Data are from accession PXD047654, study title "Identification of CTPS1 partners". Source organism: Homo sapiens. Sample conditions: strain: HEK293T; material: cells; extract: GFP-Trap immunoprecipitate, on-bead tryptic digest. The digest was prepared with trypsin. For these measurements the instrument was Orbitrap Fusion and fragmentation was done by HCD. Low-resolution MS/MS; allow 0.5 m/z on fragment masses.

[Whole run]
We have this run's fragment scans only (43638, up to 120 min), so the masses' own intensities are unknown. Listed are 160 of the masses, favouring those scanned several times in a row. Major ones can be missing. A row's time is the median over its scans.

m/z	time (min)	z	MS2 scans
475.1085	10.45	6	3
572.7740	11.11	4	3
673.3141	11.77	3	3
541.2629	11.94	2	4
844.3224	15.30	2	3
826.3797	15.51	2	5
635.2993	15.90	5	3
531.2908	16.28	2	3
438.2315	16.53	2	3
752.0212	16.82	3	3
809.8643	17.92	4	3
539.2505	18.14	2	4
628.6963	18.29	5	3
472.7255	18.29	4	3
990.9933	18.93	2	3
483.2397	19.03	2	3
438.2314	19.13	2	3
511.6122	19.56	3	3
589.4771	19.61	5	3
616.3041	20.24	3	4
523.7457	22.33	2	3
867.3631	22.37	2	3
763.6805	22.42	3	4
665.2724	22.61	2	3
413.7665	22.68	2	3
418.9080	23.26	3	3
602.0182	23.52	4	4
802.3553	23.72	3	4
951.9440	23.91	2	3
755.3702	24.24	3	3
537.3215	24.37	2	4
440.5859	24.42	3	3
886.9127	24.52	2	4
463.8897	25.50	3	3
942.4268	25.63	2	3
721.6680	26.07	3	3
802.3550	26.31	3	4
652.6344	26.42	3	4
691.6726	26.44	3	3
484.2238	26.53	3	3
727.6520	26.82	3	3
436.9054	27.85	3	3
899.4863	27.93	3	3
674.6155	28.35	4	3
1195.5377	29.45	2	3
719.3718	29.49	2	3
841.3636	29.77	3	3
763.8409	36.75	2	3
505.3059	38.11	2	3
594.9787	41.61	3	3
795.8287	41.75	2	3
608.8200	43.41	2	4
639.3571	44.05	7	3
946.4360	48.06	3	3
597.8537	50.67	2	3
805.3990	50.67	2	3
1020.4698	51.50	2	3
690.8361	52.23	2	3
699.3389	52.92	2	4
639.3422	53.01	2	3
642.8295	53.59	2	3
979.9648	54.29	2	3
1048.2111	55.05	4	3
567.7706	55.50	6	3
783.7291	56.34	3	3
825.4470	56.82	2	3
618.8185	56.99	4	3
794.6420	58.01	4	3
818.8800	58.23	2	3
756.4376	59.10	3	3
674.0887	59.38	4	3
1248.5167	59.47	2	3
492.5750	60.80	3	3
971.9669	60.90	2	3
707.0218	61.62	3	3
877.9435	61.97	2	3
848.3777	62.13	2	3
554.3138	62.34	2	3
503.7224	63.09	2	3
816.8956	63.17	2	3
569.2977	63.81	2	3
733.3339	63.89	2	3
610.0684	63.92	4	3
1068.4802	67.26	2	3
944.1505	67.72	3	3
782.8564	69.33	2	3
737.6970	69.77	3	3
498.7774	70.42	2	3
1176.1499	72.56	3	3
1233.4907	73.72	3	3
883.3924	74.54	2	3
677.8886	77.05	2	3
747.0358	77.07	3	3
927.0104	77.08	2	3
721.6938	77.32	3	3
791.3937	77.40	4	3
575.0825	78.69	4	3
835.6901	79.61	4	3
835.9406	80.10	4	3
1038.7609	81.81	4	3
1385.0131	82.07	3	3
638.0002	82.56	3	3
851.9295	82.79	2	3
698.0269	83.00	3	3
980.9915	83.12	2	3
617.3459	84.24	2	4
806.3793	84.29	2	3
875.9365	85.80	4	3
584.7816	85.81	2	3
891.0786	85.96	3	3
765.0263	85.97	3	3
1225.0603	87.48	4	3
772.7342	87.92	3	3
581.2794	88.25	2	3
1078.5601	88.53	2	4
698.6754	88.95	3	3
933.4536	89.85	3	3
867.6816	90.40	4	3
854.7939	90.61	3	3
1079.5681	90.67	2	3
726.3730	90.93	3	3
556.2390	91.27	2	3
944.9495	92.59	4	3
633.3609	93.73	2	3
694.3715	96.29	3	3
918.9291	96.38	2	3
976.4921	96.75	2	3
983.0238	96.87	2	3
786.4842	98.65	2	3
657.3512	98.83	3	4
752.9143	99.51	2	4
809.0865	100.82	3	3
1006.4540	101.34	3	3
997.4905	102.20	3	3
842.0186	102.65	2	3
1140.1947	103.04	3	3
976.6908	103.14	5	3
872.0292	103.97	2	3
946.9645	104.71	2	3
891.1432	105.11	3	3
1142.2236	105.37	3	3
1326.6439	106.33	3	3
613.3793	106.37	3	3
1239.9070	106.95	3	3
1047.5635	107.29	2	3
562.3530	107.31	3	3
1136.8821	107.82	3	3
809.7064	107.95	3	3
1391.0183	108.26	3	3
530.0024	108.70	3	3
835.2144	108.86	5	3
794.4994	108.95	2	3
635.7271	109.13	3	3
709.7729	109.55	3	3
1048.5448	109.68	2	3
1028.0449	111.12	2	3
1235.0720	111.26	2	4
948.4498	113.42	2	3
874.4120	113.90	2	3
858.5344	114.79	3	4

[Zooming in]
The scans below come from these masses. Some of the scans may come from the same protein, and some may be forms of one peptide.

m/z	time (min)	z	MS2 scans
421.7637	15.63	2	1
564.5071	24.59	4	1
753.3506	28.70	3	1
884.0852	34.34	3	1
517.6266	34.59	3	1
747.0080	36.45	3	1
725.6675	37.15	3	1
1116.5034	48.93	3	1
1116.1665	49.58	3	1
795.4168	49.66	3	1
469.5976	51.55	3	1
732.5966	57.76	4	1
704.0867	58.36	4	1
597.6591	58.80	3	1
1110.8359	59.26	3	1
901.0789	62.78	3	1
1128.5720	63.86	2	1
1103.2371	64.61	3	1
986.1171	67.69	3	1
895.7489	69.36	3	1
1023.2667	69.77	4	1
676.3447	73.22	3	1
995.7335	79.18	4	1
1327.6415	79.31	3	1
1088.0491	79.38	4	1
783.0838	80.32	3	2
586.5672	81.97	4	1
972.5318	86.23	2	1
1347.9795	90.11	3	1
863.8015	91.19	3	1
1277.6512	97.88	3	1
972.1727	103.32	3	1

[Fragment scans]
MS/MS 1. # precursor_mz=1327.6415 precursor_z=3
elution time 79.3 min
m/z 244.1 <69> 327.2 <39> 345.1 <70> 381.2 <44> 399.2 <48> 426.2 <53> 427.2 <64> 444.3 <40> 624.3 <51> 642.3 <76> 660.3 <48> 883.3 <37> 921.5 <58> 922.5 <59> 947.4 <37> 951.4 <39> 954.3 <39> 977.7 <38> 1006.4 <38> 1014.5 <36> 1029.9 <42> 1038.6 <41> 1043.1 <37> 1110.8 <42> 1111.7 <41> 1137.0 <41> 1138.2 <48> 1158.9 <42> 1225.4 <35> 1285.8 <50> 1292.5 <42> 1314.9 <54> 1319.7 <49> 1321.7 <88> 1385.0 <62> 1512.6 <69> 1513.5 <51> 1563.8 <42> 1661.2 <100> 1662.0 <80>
Assignment: QDTVSEPVTPASLAALQSDVQPVGHDYVEEVRN[Deamidated]DEGK 0.50
Source protein: Zinc finger RNA-binding protein (ZFR, Q96KR1), if the peptide is right
Marked peaks:
  947.4 y8
  922.5 y16++
  1137.0 y20++
  1385.0 y25++
  1512.6 y28++
  1661.2 y31++
  244.1 b2
  345.1 b3
  444.3 b4
  660.3 b6
  327.2 b3-H2O
  642.3 b6-H2O
  1158.9 b23-H2O++

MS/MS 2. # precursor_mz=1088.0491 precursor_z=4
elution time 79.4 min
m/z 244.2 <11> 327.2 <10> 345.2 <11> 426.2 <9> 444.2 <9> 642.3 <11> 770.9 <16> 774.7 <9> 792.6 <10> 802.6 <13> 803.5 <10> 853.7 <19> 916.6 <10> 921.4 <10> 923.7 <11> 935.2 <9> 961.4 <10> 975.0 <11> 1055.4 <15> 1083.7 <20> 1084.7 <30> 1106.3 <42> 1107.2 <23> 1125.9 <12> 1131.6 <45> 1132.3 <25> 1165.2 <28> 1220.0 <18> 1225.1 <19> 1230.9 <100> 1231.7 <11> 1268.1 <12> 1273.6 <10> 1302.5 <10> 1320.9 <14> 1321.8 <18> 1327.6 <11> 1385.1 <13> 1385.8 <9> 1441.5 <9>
Assignment: QDTVSEPVTPASLAALQSDVQPVGHDYVEEVRNDEGKVIR with an M+1 precursor 0.85
Source protein: Zinc finger RNA-binding protein (ZFR, Q96KR1)
Marked peaks:
  853.7 y14++
  1106.3 y19++
  1220.0 y21++
  1320.9 y23++
  1385.1 y24++
  923.7 y24+++
  1441.5 y25++
  961.4 y25+++
  1131.6 y31+++
  1165.2 y32+++
  1273.6 y35+++
  1302.5 y36+++
  244.2 b2
  345.2 b3
  444.2 b4
  327.2 b3-H2O
  426.2 b4-H2O
  642.3 b6-H2O
  1083.7 precursor-H2O++++

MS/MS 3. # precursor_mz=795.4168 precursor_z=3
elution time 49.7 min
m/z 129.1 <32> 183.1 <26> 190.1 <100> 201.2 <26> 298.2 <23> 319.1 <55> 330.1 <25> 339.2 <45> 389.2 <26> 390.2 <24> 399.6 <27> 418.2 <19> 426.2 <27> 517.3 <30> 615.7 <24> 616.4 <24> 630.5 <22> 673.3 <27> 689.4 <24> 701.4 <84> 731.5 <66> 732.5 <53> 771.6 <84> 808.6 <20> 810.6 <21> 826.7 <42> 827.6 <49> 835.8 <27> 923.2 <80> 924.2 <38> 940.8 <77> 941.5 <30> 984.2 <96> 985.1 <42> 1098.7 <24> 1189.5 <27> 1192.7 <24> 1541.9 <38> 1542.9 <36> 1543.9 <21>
Assignment: [Acetyl]-M[Oxidation]EVSPLQPVNENMQVNKIKK 0.90
Source protein: DNA topoisomerase 2-alpha (TOP2A, P11388)
Marked peaks:
  630.5 y5
  616.4 y10++
  673.3 y11++
  1541.9 y13
  771.6 y13++
  835.8 y14++
  940.8 y16++
  984.2 y17++
  689.4 y18+++
  190.1 b1
  319.1 b2
  418.2 b3
  129.1 y1-H2O
  1542.9 y13 M+1

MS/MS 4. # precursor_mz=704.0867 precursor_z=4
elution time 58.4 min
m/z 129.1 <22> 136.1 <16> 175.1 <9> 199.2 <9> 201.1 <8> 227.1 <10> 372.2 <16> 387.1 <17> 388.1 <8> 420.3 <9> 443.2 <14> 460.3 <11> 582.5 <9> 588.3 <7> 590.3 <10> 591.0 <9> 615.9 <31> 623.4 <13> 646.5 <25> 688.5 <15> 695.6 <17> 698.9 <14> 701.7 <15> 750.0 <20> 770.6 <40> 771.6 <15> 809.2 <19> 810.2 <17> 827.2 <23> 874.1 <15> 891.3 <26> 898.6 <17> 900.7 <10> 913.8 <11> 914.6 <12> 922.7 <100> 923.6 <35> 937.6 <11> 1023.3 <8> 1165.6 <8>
Assignment: QEMAFYSLPEFEEWKSSTPNHKK 0.90
Source protein: DNA topoisomerase 2-alpha (TOP2A, P11388)
Marked peaks:
  623.4 y5
  898.6 y8
  874.1 y14++
  922.7 y15++
  460.3 b4
  770.6 b6
  913.8 y15-H2O++
  372.2 b3-NH3
  443.2 b4-NH3
  590.3 b5-NH3
  809.2 y20+++ or y13++
  136.1 imm Y
  771.6 b6 M+1

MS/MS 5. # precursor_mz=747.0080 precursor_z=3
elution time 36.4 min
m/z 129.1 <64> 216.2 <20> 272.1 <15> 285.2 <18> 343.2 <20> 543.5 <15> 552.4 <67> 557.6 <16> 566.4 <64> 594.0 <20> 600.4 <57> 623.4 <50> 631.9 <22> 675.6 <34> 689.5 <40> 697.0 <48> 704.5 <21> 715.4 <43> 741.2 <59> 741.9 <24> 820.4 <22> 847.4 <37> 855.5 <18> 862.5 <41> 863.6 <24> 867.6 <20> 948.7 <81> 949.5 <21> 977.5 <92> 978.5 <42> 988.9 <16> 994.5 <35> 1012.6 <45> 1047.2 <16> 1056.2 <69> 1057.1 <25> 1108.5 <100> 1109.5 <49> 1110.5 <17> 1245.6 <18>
Assignment: KSKGESDDFHMDFDSAVAPR 0.99
Source protein: DNA topoisomerase 2-alpha (TOP2A, P11388)
Marked peaks:
  272.1 y2
  343.2 y3
  600.4 y6
  715.4 y7
  862.5 y8
  977.5 y9
  1108.5 y10
  1245.6 y11
  623.4 y11++
  697.0 y12++
  855.5 y15++
  948.7 y17++
  1012.6 y18++
  675.6 y18+++
  1056.2 y19++
  216.2 b2
  847.4 b8
  994.5 b9
  566.4 b10++
  631.9 b11++
  689.5 b12++
  820.4 b14++
  1047.2 y19-H2O++
  557.6 b10-H2O++
  741.2 precursor-H2O+++
  863.6 y8 M+1
  978.5 y9 M+1
  1109.5 y10 M+1

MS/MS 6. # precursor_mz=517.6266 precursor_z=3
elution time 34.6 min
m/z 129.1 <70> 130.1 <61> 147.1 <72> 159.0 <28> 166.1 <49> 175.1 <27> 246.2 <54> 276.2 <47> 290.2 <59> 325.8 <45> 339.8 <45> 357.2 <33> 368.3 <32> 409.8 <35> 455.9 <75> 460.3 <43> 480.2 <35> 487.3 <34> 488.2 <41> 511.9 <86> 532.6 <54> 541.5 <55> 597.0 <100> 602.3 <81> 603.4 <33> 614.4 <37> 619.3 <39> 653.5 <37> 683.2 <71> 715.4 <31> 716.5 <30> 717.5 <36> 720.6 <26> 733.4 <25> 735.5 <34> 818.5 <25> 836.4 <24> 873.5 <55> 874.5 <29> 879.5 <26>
Assignment: ADHRVVGTIDQLVK 0.99
Source protein: SURP and G-patch domain-containing protein 2 (SUGP2, Q8IX01)
Marked peaks:
  147.1 y1
  246.2 y2
  602.3 y5
  715.4 y6
  873.5 y8
  614.4 y11++
  683.2 y12++
  455.9 y12+++
  480.2 b4
  290.2 b5++
  339.8 b6++
  368.3 b7++
  836.4 b8
  597.0 b11++
  653.5 b12++
  129.1 y1-H2O
  818.5 b8-H2O
  159.0 a2
  487.3 y4 or y9++
  511.9 precursor-H2O+++
  603.4 y5 M+1
  874.5 y8 M+1

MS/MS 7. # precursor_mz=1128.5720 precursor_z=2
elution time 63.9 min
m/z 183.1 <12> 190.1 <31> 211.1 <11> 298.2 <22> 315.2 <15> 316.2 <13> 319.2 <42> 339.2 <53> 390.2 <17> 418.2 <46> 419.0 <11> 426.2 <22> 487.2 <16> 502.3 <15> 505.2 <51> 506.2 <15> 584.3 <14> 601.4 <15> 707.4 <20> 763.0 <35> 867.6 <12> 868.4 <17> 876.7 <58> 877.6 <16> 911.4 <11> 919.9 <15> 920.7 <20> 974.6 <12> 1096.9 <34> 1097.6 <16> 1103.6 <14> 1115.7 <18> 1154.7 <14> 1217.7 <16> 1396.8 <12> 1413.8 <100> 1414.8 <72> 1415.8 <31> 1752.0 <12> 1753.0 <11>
Compared with scan 3, the neutral mass is about 128.10 Da lighter. Shared peaks include that scan's b1, b2 and b3. Shifted by that mass, divided by the ion's charge: that scan's y5 to 502.3 (y4 here), y13 to 1413.8 (y12 here), y13++ to 707.4 (y12++ here), y16++ to 876.7 (y15++ here).
Assignment: [Acetyl]-M[Oxidation]EVSPLQPVNENMQVNKIK 0.99
Source protein: DNA topoisomerase 2-alpha (TOP2A, P11388)
Marked peaks:
  502.3 y4
  601.4 y5
  974.6 y8
  1103.6 y9
  1217.7 y10
  1413.8 y12
  707.4 y12++
  1752.0 y15
  876.7 y15++
  190.1 b1
  319.2 b2
  418.2 b3
  505.2 b4
  867.6 y15-H2O++
  487.2 b4-H2O
  584.3 b5-H2O
  390.2 a3
  1396.8 y12-NH3 or b12
  419.0 b3 M+1
  506.2 b4 M+1
  1414.8 y12 M+1
  1753.0 y15 M+1

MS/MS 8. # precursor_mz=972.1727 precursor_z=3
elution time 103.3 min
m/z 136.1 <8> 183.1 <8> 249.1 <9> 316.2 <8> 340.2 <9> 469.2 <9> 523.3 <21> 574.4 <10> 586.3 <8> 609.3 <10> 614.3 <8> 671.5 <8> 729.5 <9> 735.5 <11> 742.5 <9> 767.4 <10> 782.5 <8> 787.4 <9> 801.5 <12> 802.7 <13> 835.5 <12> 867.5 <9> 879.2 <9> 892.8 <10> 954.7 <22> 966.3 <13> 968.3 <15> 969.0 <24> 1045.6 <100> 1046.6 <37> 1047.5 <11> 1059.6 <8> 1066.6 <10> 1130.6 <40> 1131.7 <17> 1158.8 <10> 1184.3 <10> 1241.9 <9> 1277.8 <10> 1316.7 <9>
Assignment: M[Oxidation]TLADIERIAPLEEGTLPFNLAEAQR 0.99
Source protein: Electrogenic aspartate/glutamate antiporter SLC25A13, mitochondrial (SLC25A13, Q9UJS0)
Marked peaks:
  574.4 y5
  801.5 y7
  1045.6 y9
  523.3 y9++
  1158.8 y10
  1316.7 y12
  1184.3 y21++
  1241.9 y22++
  249.1 b2
  1059.6 b9
  1130.6 b10
  614.3 b11++
  735.5 b13++
  879.2 b16++
  835.5 y15-H2O++
  966.3 precursor-H2O+++
  1046.6 y9 M+1
  1131.7 b10 M+1

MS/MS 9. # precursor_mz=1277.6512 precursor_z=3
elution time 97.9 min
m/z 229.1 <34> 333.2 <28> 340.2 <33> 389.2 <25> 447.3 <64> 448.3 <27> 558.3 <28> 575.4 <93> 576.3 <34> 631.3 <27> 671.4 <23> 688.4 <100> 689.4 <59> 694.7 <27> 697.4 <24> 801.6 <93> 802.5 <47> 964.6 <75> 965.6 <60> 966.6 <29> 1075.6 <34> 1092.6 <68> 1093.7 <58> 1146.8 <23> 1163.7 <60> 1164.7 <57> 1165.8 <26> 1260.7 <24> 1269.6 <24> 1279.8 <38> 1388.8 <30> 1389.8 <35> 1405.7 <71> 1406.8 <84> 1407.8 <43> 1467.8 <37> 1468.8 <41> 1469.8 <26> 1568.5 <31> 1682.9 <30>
Assignment: no confident match

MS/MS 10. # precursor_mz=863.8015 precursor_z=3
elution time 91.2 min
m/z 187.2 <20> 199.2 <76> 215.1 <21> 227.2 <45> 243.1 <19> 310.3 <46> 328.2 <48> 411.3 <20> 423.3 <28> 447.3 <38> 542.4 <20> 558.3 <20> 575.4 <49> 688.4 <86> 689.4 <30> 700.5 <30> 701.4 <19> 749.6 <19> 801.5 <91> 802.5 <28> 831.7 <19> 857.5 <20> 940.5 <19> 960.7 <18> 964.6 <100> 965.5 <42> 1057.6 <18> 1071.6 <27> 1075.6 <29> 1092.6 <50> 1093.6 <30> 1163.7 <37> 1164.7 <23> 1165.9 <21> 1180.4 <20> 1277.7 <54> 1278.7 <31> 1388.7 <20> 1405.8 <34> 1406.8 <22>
Assignment: IITITGTQDQIQNAQYLLQNSVK 0.99
Source protein: Heterogeneous nuclear ribonucleoprotein K (HNRNPK, P61978)
Marked peaks:
  447.3 y4
  575.4 y5
  688.4 y6
  801.5 y7
  964.6 y8
  1092.6 y9
  1163.7 y10
  1277.7 y11
  1405.8 y12
  227.2 b2
  328.2 b3
  542.4 b5
  700.5 b7
  1071.6 b10
  749.6 b14++
  558.3 y5-NH3
  1388.7 y12-NH3
  310.3 b3-H2O
  423.3 b4-H2O
  199.2 a2
  689.4 y6 M+1
  802.5 y7 M+1
  965.5 y8 M+1
  1093.6 y9 M+1
  1164.7 y10 M+1
  1278.7 y11 M+1
  1406.8 y12 M+1

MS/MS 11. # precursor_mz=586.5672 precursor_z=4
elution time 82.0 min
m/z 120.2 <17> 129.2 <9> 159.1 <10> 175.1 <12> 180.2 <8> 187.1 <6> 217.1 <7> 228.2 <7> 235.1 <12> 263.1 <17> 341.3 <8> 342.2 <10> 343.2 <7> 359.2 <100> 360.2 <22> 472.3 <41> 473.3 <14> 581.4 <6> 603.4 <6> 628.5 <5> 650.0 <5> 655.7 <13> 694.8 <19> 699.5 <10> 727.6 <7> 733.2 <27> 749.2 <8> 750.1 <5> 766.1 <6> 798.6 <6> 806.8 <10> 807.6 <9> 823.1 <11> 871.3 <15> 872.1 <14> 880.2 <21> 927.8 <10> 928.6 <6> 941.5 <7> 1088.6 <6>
Assignment: FDVQLKDLEKWQNNLLPSR 0.99
Source protein: Small ribosomal subunit protein uS8 (RPS15A, P62244)
Marked peaks:
  175.1 y1
  359.2 y3
  180.2 y3++
  472.3 y4
  699.5 y6
  628.5 y10++
  749.2 y12++
  806.8 y13++
  263.1 b2
  603.4 b5
  1088.6 b9
  766.1 b12++
  823.1 b13++
  880.2 b14++
  341.3 y3-H2O
  342.2 y3-NH3
  235.1 a2
  694.8 b17+++ or y17+++
  871.3 y14++ or b14-H2O++
  927.8 y15++ or b15-H2O++
  159.1 imm W
  360.2 y3 M+1
  473.3 y4 M+1

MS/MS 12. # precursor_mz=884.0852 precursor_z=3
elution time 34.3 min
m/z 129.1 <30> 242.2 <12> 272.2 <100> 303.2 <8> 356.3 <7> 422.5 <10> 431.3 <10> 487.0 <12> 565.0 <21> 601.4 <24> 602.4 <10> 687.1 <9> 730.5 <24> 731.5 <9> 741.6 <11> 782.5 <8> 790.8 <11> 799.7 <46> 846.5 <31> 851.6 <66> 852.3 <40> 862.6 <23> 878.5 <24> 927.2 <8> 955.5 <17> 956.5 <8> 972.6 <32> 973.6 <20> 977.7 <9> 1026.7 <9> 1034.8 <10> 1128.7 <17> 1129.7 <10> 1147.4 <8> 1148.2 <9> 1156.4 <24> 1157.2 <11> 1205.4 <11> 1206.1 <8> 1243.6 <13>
Assignment: IKNENTEGS[Phospho]PQEDGVELEGLKQR 0.95
Source protein: DNA topoisomerase 2-alpha (TOP2A, P11388)
Marked peaks:
  303.2 y2
  431.3 y3
  601.4 y5
  730.5 y6
  422.5 y7++
  972.6 y8
  487.0 y8++
  1128.7 y10
  565.0 y10++
  1243.6 y11
  687.1 y12++
  799.7 y14++
  1026.7 y18++
  1148.2 y20++
  1205.4 y21++
  846.5 y22+++
  242.2 b2
  356.3 b3
  862.6 y16-H3PO4++
  927.2 y17-H3PO4++
  977.7 y18-H3PO4++
  1034.8 y19-H3PO4++
  1156.4 y21-H3PO4++
  741.6 b14-H3PO4++
  955.5 b9-H3PO4 or y8-NH3
  851.6 precursor-H3PO4+++
  878.5 precursor-H2O+++
  602.4 y5 M+1
  731.5 y6 M+1
  973.6 y8 M+1
  1129.7 y10 M+1

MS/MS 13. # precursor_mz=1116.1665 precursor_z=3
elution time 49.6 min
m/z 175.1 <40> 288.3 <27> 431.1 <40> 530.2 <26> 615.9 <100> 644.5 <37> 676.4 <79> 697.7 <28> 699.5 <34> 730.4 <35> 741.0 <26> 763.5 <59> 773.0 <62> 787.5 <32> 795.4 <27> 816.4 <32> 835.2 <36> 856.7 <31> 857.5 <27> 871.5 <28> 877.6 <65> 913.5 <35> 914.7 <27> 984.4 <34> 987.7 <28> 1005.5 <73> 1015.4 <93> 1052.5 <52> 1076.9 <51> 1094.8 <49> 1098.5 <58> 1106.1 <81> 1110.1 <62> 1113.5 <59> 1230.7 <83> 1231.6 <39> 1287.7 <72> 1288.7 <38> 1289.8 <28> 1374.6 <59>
Assignment: NNVGERDDDVPADM[Oxidation]VAEESGPGAQNSPYQLR 0.90
Source protein: F-box only protein 11 (FBXO11, Q86XK2)
Marked peaks:
  175.1 y1
  288.3 y2
  676.4 y5
  763.5 y6
  877.6 y7
  1005.5 y8
  1230.7 y11
  615.9 y11++
  1287.7 y12
  644.5 y12++
  1374.6 y13
  1015.4 b9
  699.5 b13++
  773.0 b14++
  913.5 b17-H2O++
  1098.5 b21-H2O++
  1110.1 precursor-H2O+++
  1231.6 y11 M+1
  1288.7 y12 M+1

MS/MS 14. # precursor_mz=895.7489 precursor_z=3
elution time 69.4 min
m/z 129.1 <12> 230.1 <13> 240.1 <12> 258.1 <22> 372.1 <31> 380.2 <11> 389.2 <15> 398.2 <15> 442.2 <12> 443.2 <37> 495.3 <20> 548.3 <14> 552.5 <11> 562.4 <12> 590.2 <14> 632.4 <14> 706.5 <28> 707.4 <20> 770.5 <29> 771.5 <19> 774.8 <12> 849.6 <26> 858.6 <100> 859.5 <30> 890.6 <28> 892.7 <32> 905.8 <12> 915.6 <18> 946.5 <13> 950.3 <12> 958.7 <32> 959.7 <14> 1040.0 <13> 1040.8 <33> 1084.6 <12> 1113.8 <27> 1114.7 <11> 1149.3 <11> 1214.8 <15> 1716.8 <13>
Against scan 4, the neutral mass is about 128.09 Da lighter. Shifted by that mass, divided by the ion's charge: that scan's y5 to 495.3 (y4 here), y8 to 770.5 (y7 here), y15++ to 858.6 (y14++ here).
Assignment: QEMAFYSLPEFEEWKSSTPNHK 0.90
Source protein: DNA topoisomerase 2-alpha (TOP2A, P11388)
Marked peaks:
  398.2 y3
  495.3 y4
  770.5 y7
  1084.6 y9
  858.6 y14++
  1040.0 y17++
  1113.8 y18++
  1149.3 y19++
  1214.8 y20++
  258.1 b2
  389.2 b3
  129.1 y1-H2O
  380.2 y3-H2O
  849.6 y14-H2O++
  240.1 b2-H2O
  372.1 b3-NH3
  443.2 b4-NH3
  590.2 b5-NH3
  230.1 a2
  442.2 b4-H2O or y11-H2O+++
  958.7 y16++ or b15++

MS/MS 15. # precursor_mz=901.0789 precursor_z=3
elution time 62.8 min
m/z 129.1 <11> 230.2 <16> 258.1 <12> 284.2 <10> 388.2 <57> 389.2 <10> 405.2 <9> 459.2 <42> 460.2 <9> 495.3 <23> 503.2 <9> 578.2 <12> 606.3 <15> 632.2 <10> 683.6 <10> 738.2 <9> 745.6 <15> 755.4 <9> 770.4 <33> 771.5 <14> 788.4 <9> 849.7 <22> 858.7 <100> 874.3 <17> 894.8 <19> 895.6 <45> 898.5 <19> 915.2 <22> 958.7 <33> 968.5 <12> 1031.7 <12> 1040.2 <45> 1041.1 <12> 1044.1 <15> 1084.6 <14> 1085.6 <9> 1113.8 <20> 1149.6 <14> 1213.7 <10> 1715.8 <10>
Against scan 14, the neutral mass is about 15.99 Da heavier. Shared peaks include scan 14's b2, y4, y7, y9, y14++, y17++ and y18++. Moved by the same mass: that scan's b3 to 405.2.
Assignment: QEM[Oxidation]AFYSLPEFEEWKSSTPNHK 0.99
Source protein: DNA topoisomerase 2-alpha (TOP2A, P11388)
Marked peaks:
  284.2 y2
  495.3 y4
  683.6 y6
  770.4 y7
  898.5 y8
  1084.6 y9
  1213.7 y10
  745.6 y12++
  1715.8 y14
  858.7 y14++
  915.2 y15++
  958.7 y16++
  1040.2 y17++
  1113.8 y18++
  258.1 b2
  405.2 b3
  129.1 y1-H2O
  578.2 y5-H2O
  388.2 b3-NH3
  459.2 b4-NH3
  606.3 b5-NH3
  968.5 b8-H2O
  230.2 a2
  895.6 precursor-H2O+++
  389.2 b3-NH3 M+1
  460.2 b4-NH3 M+1
  771.5 y7 M+1
  1085.6 y9 M+1

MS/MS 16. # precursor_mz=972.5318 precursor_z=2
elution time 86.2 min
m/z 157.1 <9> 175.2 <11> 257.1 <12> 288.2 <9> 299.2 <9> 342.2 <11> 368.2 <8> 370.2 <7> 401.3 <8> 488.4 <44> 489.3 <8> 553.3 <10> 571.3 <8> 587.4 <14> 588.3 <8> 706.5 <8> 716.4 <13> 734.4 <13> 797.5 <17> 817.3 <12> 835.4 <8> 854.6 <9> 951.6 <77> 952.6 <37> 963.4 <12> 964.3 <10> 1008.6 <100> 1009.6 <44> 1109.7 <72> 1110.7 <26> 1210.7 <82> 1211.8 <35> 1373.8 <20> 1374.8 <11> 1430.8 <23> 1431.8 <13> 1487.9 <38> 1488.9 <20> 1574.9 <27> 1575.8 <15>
Assignment: ALGGASGGYTTGPGPLVSLLR 0.99
Source protein: 2-amino-3-ketobutyrate coenzyme A ligase, mitochondrial (GCAT, O75600)
Marked peaks:
  175.2 y1
  288.2 y2
  401.3 y3
  488.4 y4
  587.4 y5
  797.5 y7
  854.6 y8
  951.6 y9
  1008.6 y10
  1109.7 y11
  1210.7 y12
  1373.8 y13
  1430.8 y14
  1487.9 y15
  1574.9 y16
  299.2 b4
  370.2 b5
  571.3 b8
  734.4 b9
  835.4 b10
  553.3 b8-H2O
  716.4 b9-H2O
  817.3 b10-H2O
  342.2 a5
  157.1 y1-H2O or a2
  963.4 precursor-H2O++
  489.3 y4 M+1
  952.6 y9 M+1
  1009.6 y10 M+1
  1110.7 y11 M+1
  1211.8 y12 M+1
  1374.8 y13 M+1
  1431.8 y14 M+1
  1488.9 y15 M+1
  1575.8 y16 M+1

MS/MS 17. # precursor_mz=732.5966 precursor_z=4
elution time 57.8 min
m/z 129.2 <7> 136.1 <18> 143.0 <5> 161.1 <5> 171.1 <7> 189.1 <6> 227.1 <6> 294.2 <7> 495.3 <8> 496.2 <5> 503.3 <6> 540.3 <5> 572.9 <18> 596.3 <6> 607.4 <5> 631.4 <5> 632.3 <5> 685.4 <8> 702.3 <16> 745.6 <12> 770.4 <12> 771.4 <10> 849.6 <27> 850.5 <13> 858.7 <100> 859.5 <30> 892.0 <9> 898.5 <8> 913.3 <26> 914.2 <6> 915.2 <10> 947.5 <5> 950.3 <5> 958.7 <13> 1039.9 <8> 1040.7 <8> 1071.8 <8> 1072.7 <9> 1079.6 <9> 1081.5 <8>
Relative to scan 14, this peptide measures about 242.13 Da heavier. Shared peaks include that scan's y4, y7, y14++ and y17++. Shifted by that mass: scan 14's b3 to 631.4 (b5 here).
Assignment: NKQEMAFYSLPEFEEWKSSTPNHK 0.99
Source protein: DNA topoisomerase 2-alpha (TOP2A, P11388)
Marked peaks:
  495.3 y4
  596.3 y5
  770.4 y7
  898.5 y8
  745.6 y12++
  540.3 y13+++
  858.7 y14++
  572.9 y14+++
  915.2 y15++
  958.7 y16++
  1039.9 y17++
  631.4 b5
  702.3 b6
  1079.6 b17++
  129.2 y1-H2O
  685.4 b6-NH3
  1081.5 b9-H2O
  136.1 imm Y

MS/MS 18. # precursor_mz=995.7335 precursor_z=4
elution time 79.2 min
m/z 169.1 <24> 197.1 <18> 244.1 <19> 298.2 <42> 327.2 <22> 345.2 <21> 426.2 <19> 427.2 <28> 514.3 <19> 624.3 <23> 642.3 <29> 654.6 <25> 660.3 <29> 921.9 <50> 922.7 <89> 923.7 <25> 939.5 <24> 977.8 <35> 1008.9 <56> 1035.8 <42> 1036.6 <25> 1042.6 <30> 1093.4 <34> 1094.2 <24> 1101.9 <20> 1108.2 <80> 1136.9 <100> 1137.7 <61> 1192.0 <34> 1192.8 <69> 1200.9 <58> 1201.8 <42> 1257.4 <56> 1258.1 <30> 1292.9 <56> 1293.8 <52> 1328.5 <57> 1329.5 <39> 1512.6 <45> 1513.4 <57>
Assignment: QDTVSEPVTPASLAALQSDVQPVGHDYVEEVRNDEGK 0.90
Source protein: Zinc finger RNA-binding protein (ZFR, Q96KR1)
Marked peaks:
  921.9 y16++
  1035.8 y18++
  1093.4 y19++
  1136.9 y20++
  1200.9 y21++
  1257.4 y22++
  1292.9 y23++
  1328.5 y24++
  1512.6 y28++
  1042.6 y29+++
  244.1 b2
  345.2 b3
  660.3 b6
  327.2 b3-H2O
  426.2 b4-H2O
  427.2 b4-NH3
  514.3 b5-NH3
  642.3 b6-H2O
  939.5 b9-H2O
  1101.9 y31-H2O+++ or y31-NH3+++

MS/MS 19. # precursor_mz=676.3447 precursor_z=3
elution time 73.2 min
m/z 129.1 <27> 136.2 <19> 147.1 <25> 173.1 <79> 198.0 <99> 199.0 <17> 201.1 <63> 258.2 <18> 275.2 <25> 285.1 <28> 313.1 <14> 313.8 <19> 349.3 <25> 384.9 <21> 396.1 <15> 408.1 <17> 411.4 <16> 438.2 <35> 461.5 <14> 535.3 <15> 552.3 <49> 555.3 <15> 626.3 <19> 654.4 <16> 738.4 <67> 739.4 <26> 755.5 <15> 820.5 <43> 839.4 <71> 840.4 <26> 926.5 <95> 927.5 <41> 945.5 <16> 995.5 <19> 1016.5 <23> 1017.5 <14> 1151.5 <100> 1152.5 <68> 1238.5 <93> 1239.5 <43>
Assignment: QAAAAAAAAAATAAW[Trp->Kynurenin]TGTTFTK 0.40
Source protein: Zinc finger RNA-binding protein (ZFR, Q96KR1), if the peptide is right
Marked peaks:
  147.1 y1
  198.0 y3++
  654.4 y6
  755.5 y7
  945.5 y8
  1016.5 y9
  136.2 b3++
  555.3 b7
  626.3 b8
  313.8 b8++
  349.3 b9++
  384.9 b10++
  839.4 b11
  129.1 y1-H2O
  738.4 y7-NH3
  396.1 b5-NH3
  411.4 b11-H2O++
  739.4 y7-NH3 M+1
  840.4 b11 M+1
  1017.5 y9 M+1

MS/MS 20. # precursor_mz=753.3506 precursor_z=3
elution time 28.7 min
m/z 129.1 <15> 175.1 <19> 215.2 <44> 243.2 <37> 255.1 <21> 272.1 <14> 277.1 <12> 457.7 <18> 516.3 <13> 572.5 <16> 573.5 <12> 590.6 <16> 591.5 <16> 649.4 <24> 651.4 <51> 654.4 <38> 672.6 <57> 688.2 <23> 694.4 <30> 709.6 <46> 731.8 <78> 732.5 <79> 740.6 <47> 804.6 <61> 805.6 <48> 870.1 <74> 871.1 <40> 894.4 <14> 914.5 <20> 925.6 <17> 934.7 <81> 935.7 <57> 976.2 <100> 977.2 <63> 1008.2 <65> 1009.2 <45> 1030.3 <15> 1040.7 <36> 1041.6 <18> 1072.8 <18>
Assignment: LEM[Oxidation]EMEAARHEHQVMLMR with an M+1 precursor 0.90
Source protein: Non-POU domain-containing octamer-binding protein (NONO, Q15233)
Marked peaks:
  175.1 y1
  649.4 y5
  914.5 y7
  457.7 y7++
  804.6 y13++
  870.1 y14++
  934.7 y15++
  1008.2 y16++
  1072.8 y17++
  243.2 b2
  976.2 b16++
  651.4 b16+++
  925.6 y15-H2O++
  215.2 a2
  672.6 b11++ or y16+++

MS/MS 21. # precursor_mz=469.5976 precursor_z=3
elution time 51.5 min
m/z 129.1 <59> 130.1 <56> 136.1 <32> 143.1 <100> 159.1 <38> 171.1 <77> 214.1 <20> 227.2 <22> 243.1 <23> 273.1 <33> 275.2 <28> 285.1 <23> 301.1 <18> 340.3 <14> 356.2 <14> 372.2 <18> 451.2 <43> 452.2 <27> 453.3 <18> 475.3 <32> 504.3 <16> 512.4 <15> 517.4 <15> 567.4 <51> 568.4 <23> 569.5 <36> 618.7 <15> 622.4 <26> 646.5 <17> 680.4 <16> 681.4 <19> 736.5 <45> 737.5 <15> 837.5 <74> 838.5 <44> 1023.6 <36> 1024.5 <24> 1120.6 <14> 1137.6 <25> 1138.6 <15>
Assignment: VAVNWTNFSLKK 0.99
Source protein: Protein FAM193B (FAM193B, Q96PV7)
Marked peaks:
  275.2 y2
  475.3 y4
  622.4 y5
  736.5 y6
  837.5 y7
  1023.6 y8
  512.4 y8++
  1137.6 y9
  569.5 y9++
  618.7 y10++
  171.1 b2
  129.1 y1-H2O
  1120.6 y9-NH3
  143.1 a2
  356.2 a4
  159.1 imm W
  737.5 y6 M+1
  838.5 y7 M+1
  1024.5 y8 M+1
  1138.6 y9 M+1

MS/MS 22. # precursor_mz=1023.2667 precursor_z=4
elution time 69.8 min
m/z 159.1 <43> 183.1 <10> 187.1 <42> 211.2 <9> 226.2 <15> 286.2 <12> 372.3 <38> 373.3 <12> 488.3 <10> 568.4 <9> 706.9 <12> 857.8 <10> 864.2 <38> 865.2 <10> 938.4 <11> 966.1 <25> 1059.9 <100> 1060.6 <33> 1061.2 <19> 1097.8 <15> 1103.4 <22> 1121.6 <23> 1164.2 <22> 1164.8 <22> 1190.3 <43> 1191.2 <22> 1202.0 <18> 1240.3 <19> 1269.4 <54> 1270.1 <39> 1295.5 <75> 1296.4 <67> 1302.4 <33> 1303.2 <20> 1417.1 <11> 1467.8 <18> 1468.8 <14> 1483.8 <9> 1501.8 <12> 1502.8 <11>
Assignment: SVVSDLEADDVKGSVPLSSSPPATHFPDETEITNPVPKK 0.90
Source protein: DNA topoisomerase 2-alpha (TOP2A, P11388)
Marked peaks:
  372.3 y3
  568.4 y5
  1467.8 y13
  1059.9 y19++
  706.9 y19+++
  1190.3 y22++
  1295.5 y24++
  864.2 y24+++
  1417.1 y27++
  1164.2 y33+++
  1202.0 y34+++
  1269.4 y36+++
  1302.4 y37+++
  187.1 b2
  286.2 b3
  488.3 b5
  1501.8 b15
  1483.8 b15-H2O
  159.1 a2
  1103.4 y20++ or b32+++
  1240.3 y35+++ or b36+++
  1468.8 y13 M+1
  1502.8 b15 M+1

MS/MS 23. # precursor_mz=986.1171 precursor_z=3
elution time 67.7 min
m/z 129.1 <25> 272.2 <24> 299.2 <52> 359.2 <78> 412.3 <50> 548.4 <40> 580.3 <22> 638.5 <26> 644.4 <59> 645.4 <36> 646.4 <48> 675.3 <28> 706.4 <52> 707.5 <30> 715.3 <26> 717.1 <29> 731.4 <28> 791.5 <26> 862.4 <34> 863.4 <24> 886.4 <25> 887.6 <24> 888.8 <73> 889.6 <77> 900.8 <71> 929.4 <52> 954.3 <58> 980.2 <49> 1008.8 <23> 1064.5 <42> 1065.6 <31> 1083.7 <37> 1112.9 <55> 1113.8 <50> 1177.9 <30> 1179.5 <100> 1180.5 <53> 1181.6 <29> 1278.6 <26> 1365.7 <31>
Assignment: GIQLYDTPYEPEGQSVDSDSESTVSPR 0.99
Source protein: SH2 domain-containing adapter protein B (SHB, Q15464)
Marked peaks:
  272.2 y2
  359.2 y3
  646.4 y6
  862.4 y8
  1064.5 y10
  1179.5 y11
  1278.6 y12
  1365.7 y13
  888.8 y17++
  1083.7 y20++
  299.2 b3
  412.3 b4
  791.5 b7
  889.6 b16++
  980.2 precursor-H2O+++
  863.4 y8 M+1
  1065.6 y10 M+1

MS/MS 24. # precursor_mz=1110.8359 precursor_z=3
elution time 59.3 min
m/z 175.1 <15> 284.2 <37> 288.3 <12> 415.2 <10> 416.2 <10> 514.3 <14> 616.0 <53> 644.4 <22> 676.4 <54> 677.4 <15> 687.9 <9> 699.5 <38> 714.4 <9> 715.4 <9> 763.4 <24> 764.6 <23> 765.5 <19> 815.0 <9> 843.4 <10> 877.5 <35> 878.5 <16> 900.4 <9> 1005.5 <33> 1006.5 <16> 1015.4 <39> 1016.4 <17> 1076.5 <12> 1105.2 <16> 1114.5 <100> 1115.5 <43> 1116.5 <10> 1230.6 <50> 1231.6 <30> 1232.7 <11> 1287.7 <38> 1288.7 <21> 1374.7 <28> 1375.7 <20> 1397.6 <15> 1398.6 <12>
Against scan 13, this peptide measures about 15.99 Da lighter. Shared peaks include that scan's y6, y7, y8, y11, y11++, y12, y12++ and y13.
Assignment: NNVGERDDDVPADMVAEESGPGAQNSPYQLR 0.99
Source protein: F-box only protein 11 (FBXO11, Q86XK2)
Marked peaks:
  175.1 y1
  288.3 y2
  676.4 y5
  763.4 y6
  877.5 y7
  1005.5 y8
  1076.5 y9
  1230.6 y11
  616.0 y11++
  1287.7 y12
  644.4 y12++
  1374.7 y13
  687.9 y13++
  514.3 b5
  900.4 b8
  1015.4 b9
  1114.5 b10
  1397.6 b13
  699.5 b13++
  843.4 y16-H2O++
  1105.2 precursor-H2O+++
  677.4 y5 M+1
  878.5 y7 M+1
  1006.5 y8 M+1
  1016.4 b9 M+1
  1115.5 b10 M+1
  1231.6 y11 M+1
  1288.7 y12 M+1
  1375.7 y13 M+1
  1398.6 b13 M+1

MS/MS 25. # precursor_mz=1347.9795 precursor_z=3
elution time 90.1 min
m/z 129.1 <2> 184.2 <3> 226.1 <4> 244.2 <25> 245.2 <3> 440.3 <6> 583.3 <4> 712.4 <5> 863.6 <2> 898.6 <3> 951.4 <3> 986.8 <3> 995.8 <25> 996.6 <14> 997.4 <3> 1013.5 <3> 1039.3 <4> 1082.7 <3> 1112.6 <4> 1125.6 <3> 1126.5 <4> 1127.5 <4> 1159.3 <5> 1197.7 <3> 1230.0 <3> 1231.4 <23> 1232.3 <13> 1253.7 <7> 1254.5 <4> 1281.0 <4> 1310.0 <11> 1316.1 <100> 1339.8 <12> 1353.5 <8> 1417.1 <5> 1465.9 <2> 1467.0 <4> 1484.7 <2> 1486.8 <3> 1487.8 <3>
Assignment: SVVS[Phospho]DLEADDVKGSVPLSSSPPATHFPDETEITNPVPK 0.45; S[Phospho]VVSDLEADDVKGSVPLSSSPPATHFPDETEITNPVPK 0.35
Source protein: DNA topoisomerase 2-alpha (TOP2A, P11388)
Marked peaks (top candidate):
  244.2 y2
  440.3 y4
  1339.8 y12
  1486.8 y13
  995.8 y18++
  1039.3 y19++
  1082.7 y20++
  1231.4 y23++
  1281.0 y24++
  1417.1 y27++
  129.1 y1-H2O
  226.1 y2-H2O
  583.3 b6-H3PO4
  712.4 b7-H3PO4
  1013.5 b10-H3PO4
  1112.6 b11-H3PO4
  1230.0 b25-H3PO4++
  1487.8 y13 M+1

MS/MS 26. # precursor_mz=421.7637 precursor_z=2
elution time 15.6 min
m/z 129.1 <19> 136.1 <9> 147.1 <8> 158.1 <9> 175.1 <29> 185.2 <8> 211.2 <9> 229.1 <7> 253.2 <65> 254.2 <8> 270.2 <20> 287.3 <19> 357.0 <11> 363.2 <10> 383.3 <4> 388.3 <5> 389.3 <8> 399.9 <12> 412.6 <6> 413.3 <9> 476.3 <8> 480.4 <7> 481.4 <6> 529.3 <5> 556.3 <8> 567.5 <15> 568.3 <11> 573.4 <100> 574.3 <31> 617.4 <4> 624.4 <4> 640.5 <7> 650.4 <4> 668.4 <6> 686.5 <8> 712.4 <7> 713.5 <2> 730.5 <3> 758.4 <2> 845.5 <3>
Assignment: RISPITR 0.98
Source protein: Anoctamin-8 (ANO8, Q9HCE9)
Marked peaks:
  175.1 y1
  389.3 y3
  573.4 y5
  287.3 y5++
  686.5 y6
  270.2 b2
  567.5 b5
  158.1 y1-NH3
  556.3 y5-NH3
  253.2 b2-NH3
  650.4 b6-H2O
  129.1 a1
  640.5 a6
  574.3 y5 M+1

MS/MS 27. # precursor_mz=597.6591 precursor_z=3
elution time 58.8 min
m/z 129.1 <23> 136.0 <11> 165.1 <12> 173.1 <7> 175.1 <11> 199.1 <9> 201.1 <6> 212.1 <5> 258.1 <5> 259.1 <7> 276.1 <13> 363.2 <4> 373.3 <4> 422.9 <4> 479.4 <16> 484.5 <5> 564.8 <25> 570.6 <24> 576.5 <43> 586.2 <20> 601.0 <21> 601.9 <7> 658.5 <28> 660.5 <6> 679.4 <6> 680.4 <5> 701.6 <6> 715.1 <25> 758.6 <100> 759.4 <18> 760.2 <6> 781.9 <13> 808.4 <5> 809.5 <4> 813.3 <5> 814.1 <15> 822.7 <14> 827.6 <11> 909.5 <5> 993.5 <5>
Assignment: M[Oxidation]QSLDKDIVALMVRR 0.99
Source protein: DNA topoisomerase 2-alpha (TOP2A, P11388)
Marked peaks:
  175.1 y1
  373.3 y6++
  422.9 y7++
  479.4 y8++
  601.0 y10++
  658.5 y11++
  715.1 y12++
  758.6 y13++
  822.7 y14++
  276.1 b2
  363.2 b3
  258.1 b2-H2O
  259.1 b2-NH3

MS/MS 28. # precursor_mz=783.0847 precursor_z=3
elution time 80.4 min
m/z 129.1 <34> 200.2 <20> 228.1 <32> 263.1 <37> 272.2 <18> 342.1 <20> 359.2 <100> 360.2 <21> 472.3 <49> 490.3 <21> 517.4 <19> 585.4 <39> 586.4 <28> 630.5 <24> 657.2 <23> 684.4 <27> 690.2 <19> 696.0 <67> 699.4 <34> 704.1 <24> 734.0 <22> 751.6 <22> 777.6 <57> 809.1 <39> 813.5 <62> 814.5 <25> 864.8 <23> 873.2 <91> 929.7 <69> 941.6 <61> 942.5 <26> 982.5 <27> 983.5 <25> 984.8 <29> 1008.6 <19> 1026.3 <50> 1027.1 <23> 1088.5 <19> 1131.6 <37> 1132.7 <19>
Against scan 11, the neutral mass is about 3.99 Da heavier. Recurring here: that scan's b2, b9, y3, y4 and y6. Shifted by that mass, divided by the ion's charge: scan 11's y10++ to 630.5, y12++ to 751.6, y13++ to 809.1.
Assignment: FDVQLKDLEKW[Trp->Kynurenin]QNNLLPSR 0.90
Source protein: Small ribosomal subunit protein uS8 (RPS15A, P62244)
Marked peaks:
  359.2 y3
  472.3 y4
  585.4 y5
  699.4 y6
  813.5 y7
  941.6 y8
  1131.6 y9
  630.5 y10++
  751.6 y12++
  809.1 y13++
  873.2 y14++
  929.7 y15++
  263.1 b2
  490.3 b4
  1088.5 b9
  704.1 b11++
  342.1 y3-NH3
  696.0 y17+++ or b17+++
  360.2 y3 M+1
  814.5 y7 M+1
  1132.7 y9 M+1

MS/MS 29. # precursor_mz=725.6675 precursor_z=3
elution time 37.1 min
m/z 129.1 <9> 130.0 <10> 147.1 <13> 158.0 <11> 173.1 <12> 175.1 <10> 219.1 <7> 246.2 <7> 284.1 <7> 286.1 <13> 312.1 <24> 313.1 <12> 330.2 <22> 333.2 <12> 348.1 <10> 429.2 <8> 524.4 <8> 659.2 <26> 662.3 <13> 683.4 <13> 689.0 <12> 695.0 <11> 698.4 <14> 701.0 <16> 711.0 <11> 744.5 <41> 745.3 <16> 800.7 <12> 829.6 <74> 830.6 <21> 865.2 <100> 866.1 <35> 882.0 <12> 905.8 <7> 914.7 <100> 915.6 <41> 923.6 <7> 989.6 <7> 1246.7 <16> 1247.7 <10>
Assignment: AEEANGSLSEEEANGPELGSGK 0.65
Source protein: Telomerase Cajal body protein 1 (WRAP53, Q9BUR4), if the peptide is right
Marked peaks:
  147.1 y1
  348.1 y4
  175.1 y4++
  744.5 y8
  923.6 y19++
  1246.7 b12
  914.7 b18++
  129.1 y1-H2O
  130.0 y1-NH3
  312.1 b3-H2O
  173.1 a2
  659.2 b7 or y13++
  745.3 y8 M+1
  1247.7 b12 M+1

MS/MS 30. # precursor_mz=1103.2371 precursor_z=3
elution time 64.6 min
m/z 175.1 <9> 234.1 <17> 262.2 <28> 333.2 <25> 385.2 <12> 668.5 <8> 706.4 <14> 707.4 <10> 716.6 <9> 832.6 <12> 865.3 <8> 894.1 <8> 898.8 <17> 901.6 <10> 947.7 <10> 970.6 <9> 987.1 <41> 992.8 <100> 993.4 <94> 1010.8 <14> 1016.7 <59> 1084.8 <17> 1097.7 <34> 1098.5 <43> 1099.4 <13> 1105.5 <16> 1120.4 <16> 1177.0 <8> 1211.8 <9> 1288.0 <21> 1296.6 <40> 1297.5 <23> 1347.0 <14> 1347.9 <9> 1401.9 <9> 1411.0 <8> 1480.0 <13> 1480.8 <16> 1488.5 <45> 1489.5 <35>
Assignment: NFAPGETPAAIANSSGQPYQPLREVLPGNRR 0.90
Source protein: Spermatogenesis-associated serine-rich protein 2 (SPATS2, Q86XZ4)
Marked peaks:
  175.1 y1
  1084.8 y19++
  1120.4 y20++
  1177.0 y21++
  1296.6 y24++
  1347.0 y25++
  1411.0 y26++
  1488.5 y28++
  1016.7 y29+++
  262.2 b2
  333.2 b3
  234.1 a2
  992.8 y28+++ or b20-H2O++

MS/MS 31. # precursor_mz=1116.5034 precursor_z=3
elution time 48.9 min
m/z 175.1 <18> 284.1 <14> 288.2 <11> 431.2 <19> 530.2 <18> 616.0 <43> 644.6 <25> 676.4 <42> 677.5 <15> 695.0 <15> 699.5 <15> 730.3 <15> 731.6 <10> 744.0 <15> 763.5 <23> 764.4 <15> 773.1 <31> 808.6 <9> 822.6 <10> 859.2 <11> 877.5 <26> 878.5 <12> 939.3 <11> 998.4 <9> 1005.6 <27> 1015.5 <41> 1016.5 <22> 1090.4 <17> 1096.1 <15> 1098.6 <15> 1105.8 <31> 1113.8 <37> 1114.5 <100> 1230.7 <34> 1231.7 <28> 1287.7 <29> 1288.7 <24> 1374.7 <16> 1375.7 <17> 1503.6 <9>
Assignment: NNVGERDDDVPADM[Oxidation]VAEESGPGAQNSPYQLR with an M+1 precursor 0.98
Source protein: F-box only protein 11 (FBXO11, Q86XK2)
Marked peaks:
  175.1 y1
  288.2 y2
  676.4 y5
  763.5 y6
  877.5 y7
  1005.6 y8
  1230.7 y11
  616.0 y11++
  1287.7 y12
  644.6 y12++
  1374.7 y13
  1503.6 y14
  1015.5 b9
  1114.5 b10
  699.5 b13++
  773.1 b14++
  822.6 b15++
  998.4 b9-NH3
  1098.6 b21-H2O++
  1375.7 b27-H2O++
  677.5 y5 M+1
  878.5 y7 M+1
  1016.5 b9 M+1
  1231.7 y11 M+1
  1288.7 y12 M+1

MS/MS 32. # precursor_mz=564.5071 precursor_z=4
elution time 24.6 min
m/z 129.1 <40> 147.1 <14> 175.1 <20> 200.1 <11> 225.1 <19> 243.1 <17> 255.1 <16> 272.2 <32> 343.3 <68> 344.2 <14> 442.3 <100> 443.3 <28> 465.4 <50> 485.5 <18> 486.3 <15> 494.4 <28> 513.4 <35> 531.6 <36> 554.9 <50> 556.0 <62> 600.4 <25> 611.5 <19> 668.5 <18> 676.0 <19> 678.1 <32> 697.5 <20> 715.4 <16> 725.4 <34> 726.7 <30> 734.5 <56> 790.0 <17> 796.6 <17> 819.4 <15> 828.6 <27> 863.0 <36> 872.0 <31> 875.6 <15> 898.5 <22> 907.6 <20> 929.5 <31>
Relative to scan 5, the neutral mass is about 16.00 Da heavier. The peaks in common include that scan's y2, y3, y6 and y7. Moved by the same mass, divided by the ion's charge: scan 5's b12++ to 697.5, b14++ to 828.6.
Assignment: KSKGESDDFHM[Oxidation]DFDSAVAPR 0.99
Source protein: DNA topoisomerase 2-alpha (TOP2A, P11388)
Marked peaks:
  175.1 y1
  272.2 y2
  343.3 y3
  442.3 y4
  513.4 y5
  600.4 y6
  715.4 y7
  697.5 b12++
  465.4 b12+++
  828.6 b14++
  872.0 b15++
  907.6 b16++
  255.1 y2-NH3
  898.5 b16-H2O++
  819.4 a8 or b14-H2O++
  443.3 y4 M+1

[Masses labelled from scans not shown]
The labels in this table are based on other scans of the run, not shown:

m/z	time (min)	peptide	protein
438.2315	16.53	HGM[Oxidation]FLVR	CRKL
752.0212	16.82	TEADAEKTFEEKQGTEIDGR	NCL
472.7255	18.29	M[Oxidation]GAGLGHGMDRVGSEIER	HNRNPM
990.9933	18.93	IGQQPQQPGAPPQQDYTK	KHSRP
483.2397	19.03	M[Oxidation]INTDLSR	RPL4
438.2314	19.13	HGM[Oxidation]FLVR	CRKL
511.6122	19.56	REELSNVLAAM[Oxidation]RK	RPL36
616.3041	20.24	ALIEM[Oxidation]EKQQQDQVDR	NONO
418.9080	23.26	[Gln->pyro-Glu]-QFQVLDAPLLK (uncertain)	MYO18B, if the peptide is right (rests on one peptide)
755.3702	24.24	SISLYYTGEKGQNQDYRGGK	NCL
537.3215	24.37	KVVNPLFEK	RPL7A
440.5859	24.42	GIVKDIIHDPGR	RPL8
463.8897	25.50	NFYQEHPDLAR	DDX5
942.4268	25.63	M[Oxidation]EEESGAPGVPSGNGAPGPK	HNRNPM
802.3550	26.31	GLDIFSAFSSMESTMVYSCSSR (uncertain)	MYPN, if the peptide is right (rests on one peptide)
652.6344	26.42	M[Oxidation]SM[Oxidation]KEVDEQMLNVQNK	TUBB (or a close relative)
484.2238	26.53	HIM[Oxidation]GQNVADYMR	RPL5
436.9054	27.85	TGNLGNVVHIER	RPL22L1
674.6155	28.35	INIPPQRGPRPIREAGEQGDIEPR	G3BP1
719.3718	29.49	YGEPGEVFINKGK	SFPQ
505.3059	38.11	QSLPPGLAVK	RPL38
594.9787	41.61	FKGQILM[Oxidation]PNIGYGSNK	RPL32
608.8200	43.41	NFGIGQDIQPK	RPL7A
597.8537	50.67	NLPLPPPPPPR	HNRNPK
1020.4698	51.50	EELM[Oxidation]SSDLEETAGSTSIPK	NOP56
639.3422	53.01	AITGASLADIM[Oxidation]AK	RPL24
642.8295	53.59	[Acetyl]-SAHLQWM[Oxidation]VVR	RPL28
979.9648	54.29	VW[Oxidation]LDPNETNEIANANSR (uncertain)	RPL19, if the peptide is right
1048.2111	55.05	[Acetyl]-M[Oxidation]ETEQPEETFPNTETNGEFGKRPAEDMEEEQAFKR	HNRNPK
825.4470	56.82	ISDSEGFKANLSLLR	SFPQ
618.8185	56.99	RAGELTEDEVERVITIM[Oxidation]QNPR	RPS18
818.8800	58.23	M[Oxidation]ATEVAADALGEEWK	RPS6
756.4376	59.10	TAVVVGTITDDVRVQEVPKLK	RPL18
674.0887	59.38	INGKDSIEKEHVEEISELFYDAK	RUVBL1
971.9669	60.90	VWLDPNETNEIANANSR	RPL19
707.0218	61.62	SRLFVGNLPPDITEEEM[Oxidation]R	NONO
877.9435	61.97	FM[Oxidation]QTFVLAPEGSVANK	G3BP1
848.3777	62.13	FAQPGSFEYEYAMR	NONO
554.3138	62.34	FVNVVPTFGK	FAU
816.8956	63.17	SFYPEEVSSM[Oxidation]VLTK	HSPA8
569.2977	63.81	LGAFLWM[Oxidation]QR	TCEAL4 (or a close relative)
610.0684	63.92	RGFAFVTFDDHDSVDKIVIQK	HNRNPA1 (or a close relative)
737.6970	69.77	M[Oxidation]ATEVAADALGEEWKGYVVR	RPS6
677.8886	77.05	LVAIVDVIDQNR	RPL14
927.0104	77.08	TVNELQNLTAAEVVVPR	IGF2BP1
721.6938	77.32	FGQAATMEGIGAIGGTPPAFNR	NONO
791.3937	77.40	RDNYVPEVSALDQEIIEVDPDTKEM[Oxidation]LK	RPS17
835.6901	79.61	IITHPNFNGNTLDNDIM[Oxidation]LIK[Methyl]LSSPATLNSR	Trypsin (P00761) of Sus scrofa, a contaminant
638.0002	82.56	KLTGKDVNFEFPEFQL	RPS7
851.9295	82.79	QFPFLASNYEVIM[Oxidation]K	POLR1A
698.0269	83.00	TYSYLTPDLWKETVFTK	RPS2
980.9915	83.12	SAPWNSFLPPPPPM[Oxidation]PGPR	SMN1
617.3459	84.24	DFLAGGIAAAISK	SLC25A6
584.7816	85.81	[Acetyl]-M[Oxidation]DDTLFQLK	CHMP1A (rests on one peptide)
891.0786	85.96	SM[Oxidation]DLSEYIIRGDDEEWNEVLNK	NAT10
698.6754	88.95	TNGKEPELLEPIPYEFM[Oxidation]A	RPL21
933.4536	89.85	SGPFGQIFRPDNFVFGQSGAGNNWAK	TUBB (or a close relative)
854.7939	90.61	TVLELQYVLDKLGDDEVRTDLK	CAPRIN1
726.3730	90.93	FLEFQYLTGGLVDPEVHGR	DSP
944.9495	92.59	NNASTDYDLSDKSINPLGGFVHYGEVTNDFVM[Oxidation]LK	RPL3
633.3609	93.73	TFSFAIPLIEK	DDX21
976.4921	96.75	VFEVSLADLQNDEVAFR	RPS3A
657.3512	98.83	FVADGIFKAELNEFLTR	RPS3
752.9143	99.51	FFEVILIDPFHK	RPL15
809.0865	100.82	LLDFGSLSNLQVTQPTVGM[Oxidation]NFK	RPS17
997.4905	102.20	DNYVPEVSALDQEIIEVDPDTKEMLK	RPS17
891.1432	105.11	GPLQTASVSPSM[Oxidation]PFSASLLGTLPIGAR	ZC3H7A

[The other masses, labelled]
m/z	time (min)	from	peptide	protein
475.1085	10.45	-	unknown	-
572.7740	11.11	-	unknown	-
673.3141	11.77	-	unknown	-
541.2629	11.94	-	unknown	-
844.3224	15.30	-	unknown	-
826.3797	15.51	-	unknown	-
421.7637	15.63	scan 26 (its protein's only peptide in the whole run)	RISPITR	ANO8 (rests on one peptide)
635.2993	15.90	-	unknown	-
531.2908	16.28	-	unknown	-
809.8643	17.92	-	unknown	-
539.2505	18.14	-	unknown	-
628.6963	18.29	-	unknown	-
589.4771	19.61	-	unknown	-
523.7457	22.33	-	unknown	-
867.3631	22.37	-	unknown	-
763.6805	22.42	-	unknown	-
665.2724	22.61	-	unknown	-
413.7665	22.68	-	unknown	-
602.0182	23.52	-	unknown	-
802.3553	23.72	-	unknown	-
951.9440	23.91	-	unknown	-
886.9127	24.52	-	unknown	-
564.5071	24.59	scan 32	KSKGESDDFHM[Oxidation]DFDSAVAPR	TOP2A
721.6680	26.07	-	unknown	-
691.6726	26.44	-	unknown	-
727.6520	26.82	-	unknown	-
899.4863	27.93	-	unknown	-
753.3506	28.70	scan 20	LEM[Oxidation]EMEAARHEHQVMLMR with an M+1 precursor	NONO
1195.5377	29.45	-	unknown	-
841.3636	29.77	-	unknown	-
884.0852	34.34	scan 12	IKNENTEGS[Phospho]PQEDGVELEGLKQR	TOP2A
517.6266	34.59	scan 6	ADHRVVGTIDQLVK	SUGP2
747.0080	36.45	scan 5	KSKGESDDFHMDFDSAVAPR	TOP2A
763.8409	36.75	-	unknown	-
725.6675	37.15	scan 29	AEEANGSLSEEEANGPELGSGK (uncertain)	WRAP53, if the peptide is right
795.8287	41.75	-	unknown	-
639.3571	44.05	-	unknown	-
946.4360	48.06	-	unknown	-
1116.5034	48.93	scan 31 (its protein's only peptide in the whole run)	NNVGERDDDVPADM[Oxidation]VAEESGPGAQNSPYQLR with an M+1 precursor	FBXO11 (rests on one peptide)
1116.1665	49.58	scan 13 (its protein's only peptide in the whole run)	NNVGERDDDVPADM[Oxidation]VAEESGPGAQNSPYQLR	FBXO11 (rests on one peptide)
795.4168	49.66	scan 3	[Acetyl]-M[Oxidation]EVSPLQPVNENMQVNKIKK	TOP2A
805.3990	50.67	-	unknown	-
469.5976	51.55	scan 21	VAVNWTNFSLKK	FAM193B
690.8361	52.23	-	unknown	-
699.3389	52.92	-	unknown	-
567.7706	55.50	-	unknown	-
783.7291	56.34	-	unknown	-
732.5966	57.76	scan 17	NKQEMAFYSLPEFEEWKSSTPNHK	TOP2A
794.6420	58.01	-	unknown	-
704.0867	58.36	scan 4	QEMAFYSLPEFEEWKSSTPNHKK	TOP2A
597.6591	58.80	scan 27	M[Oxidation]QSLDKDIVALMVRR	TOP2A
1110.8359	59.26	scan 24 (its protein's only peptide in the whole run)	NNVGERDDDVPADMVAEESGPGAQNSPYQLR	FBXO11 (rests on one peptide)
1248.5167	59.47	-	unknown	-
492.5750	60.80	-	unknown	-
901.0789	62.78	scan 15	QEM[Oxidation]AFYSLPEFEEWKSSTPNHK	TOP2A
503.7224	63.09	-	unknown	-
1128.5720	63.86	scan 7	[Acetyl]-M[Oxidation]EVSPLQPVNENMQVNKIK	TOP2A
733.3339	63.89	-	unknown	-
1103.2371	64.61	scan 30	NFAPGETPAAIANSSGQPYQPLREVLPGNRR	SPATS2
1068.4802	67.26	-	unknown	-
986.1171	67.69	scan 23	GIQLYDTPYEPEGQSVDSDSESTVSPR	SHB
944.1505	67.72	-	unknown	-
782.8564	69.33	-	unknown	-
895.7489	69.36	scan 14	QEMAFYSLPEFEEWKSSTPNHK	TOP2A
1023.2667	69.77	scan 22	SVVSDLEADDVKGSVPLSSSPPATHFPDETEITNPVPKK	TOP2A
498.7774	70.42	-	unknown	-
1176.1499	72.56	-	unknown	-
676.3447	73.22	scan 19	QAAAAAAAAAATAAW[Trp->Kynurenin]TGTTFTK (only a guess)	ZFR, if the peptide is right
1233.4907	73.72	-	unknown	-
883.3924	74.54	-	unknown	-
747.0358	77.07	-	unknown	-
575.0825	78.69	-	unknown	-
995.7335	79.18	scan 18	QDTVSEPVTPASLAALQSDVQPVGHDYVEEVRNDEGK	ZFR
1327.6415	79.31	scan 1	QDTVSEPVTPASLAALQSDVQPVGHDYVEEVRN[Deamidated]DEGK (uncertain)	ZFR, if the peptide is right
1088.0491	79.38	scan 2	QDTVSEPVTPASLAALQSDVQPVGHDYVEEVRNDEGKVIR with an M+1 precursor	ZFR
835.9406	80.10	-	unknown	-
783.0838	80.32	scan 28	FDVQLKDLEKW[Trp->Kynurenin]QNNLLPSR	RPS15A
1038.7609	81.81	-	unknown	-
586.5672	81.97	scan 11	FDVQLKDLEKWQNNLLPSR	RPS15A
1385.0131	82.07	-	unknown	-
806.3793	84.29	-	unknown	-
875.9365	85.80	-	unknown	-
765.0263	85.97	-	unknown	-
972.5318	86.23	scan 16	ALGGASGGYTTGPGPLVSLLR	GCAT
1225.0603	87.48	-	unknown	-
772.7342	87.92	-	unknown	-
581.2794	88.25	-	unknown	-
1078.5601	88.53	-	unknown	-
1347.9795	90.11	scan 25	SVVS[Phospho]DLEADDVKGSVPLSSSPPATHFPDETEITNPVPK (site uncertain)	TOP2A
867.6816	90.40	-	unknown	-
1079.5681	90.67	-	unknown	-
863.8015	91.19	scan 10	IITITGTQDQIQNAQYLLQNSVK	HNRNPK
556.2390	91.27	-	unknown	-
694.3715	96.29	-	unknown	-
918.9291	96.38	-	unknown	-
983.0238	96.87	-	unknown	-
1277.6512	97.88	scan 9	unknown	-
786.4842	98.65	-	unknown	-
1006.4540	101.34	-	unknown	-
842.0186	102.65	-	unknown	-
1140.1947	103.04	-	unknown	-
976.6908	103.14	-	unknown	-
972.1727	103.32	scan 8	M[Oxidation]TLADIERIAPLEEGTLPFNLAEAQR	SLC25A13
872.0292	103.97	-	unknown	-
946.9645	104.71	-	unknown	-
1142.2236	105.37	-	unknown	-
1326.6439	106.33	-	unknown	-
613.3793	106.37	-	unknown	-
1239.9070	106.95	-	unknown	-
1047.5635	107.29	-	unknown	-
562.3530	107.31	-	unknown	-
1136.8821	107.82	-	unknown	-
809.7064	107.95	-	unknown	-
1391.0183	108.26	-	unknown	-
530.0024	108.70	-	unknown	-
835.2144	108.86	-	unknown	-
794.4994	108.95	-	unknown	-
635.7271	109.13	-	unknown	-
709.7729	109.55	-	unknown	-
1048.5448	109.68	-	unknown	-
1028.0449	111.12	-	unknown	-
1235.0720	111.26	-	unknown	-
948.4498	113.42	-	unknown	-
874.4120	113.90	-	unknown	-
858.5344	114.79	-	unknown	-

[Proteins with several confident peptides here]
- Scans 2 and 18: 2 peptides of Zinc finger RNA-binding protein (ZFR, Q96KR1). These scans cover residues 542-581 of its 1074 residues. Scans 1 and 19 may belong here too.
- Scans 3, 4, 5, 7, 12, 14, 15, 17, 22, 25, 27 and 32: 10 peptides of DNA topoisomerase 2-alpha (TOP2A, P11388). These scans cover residues 1-20, 228-242, 583-607, 1239-1261, 1374-1412 and 1490-1509 of its 1531 residues.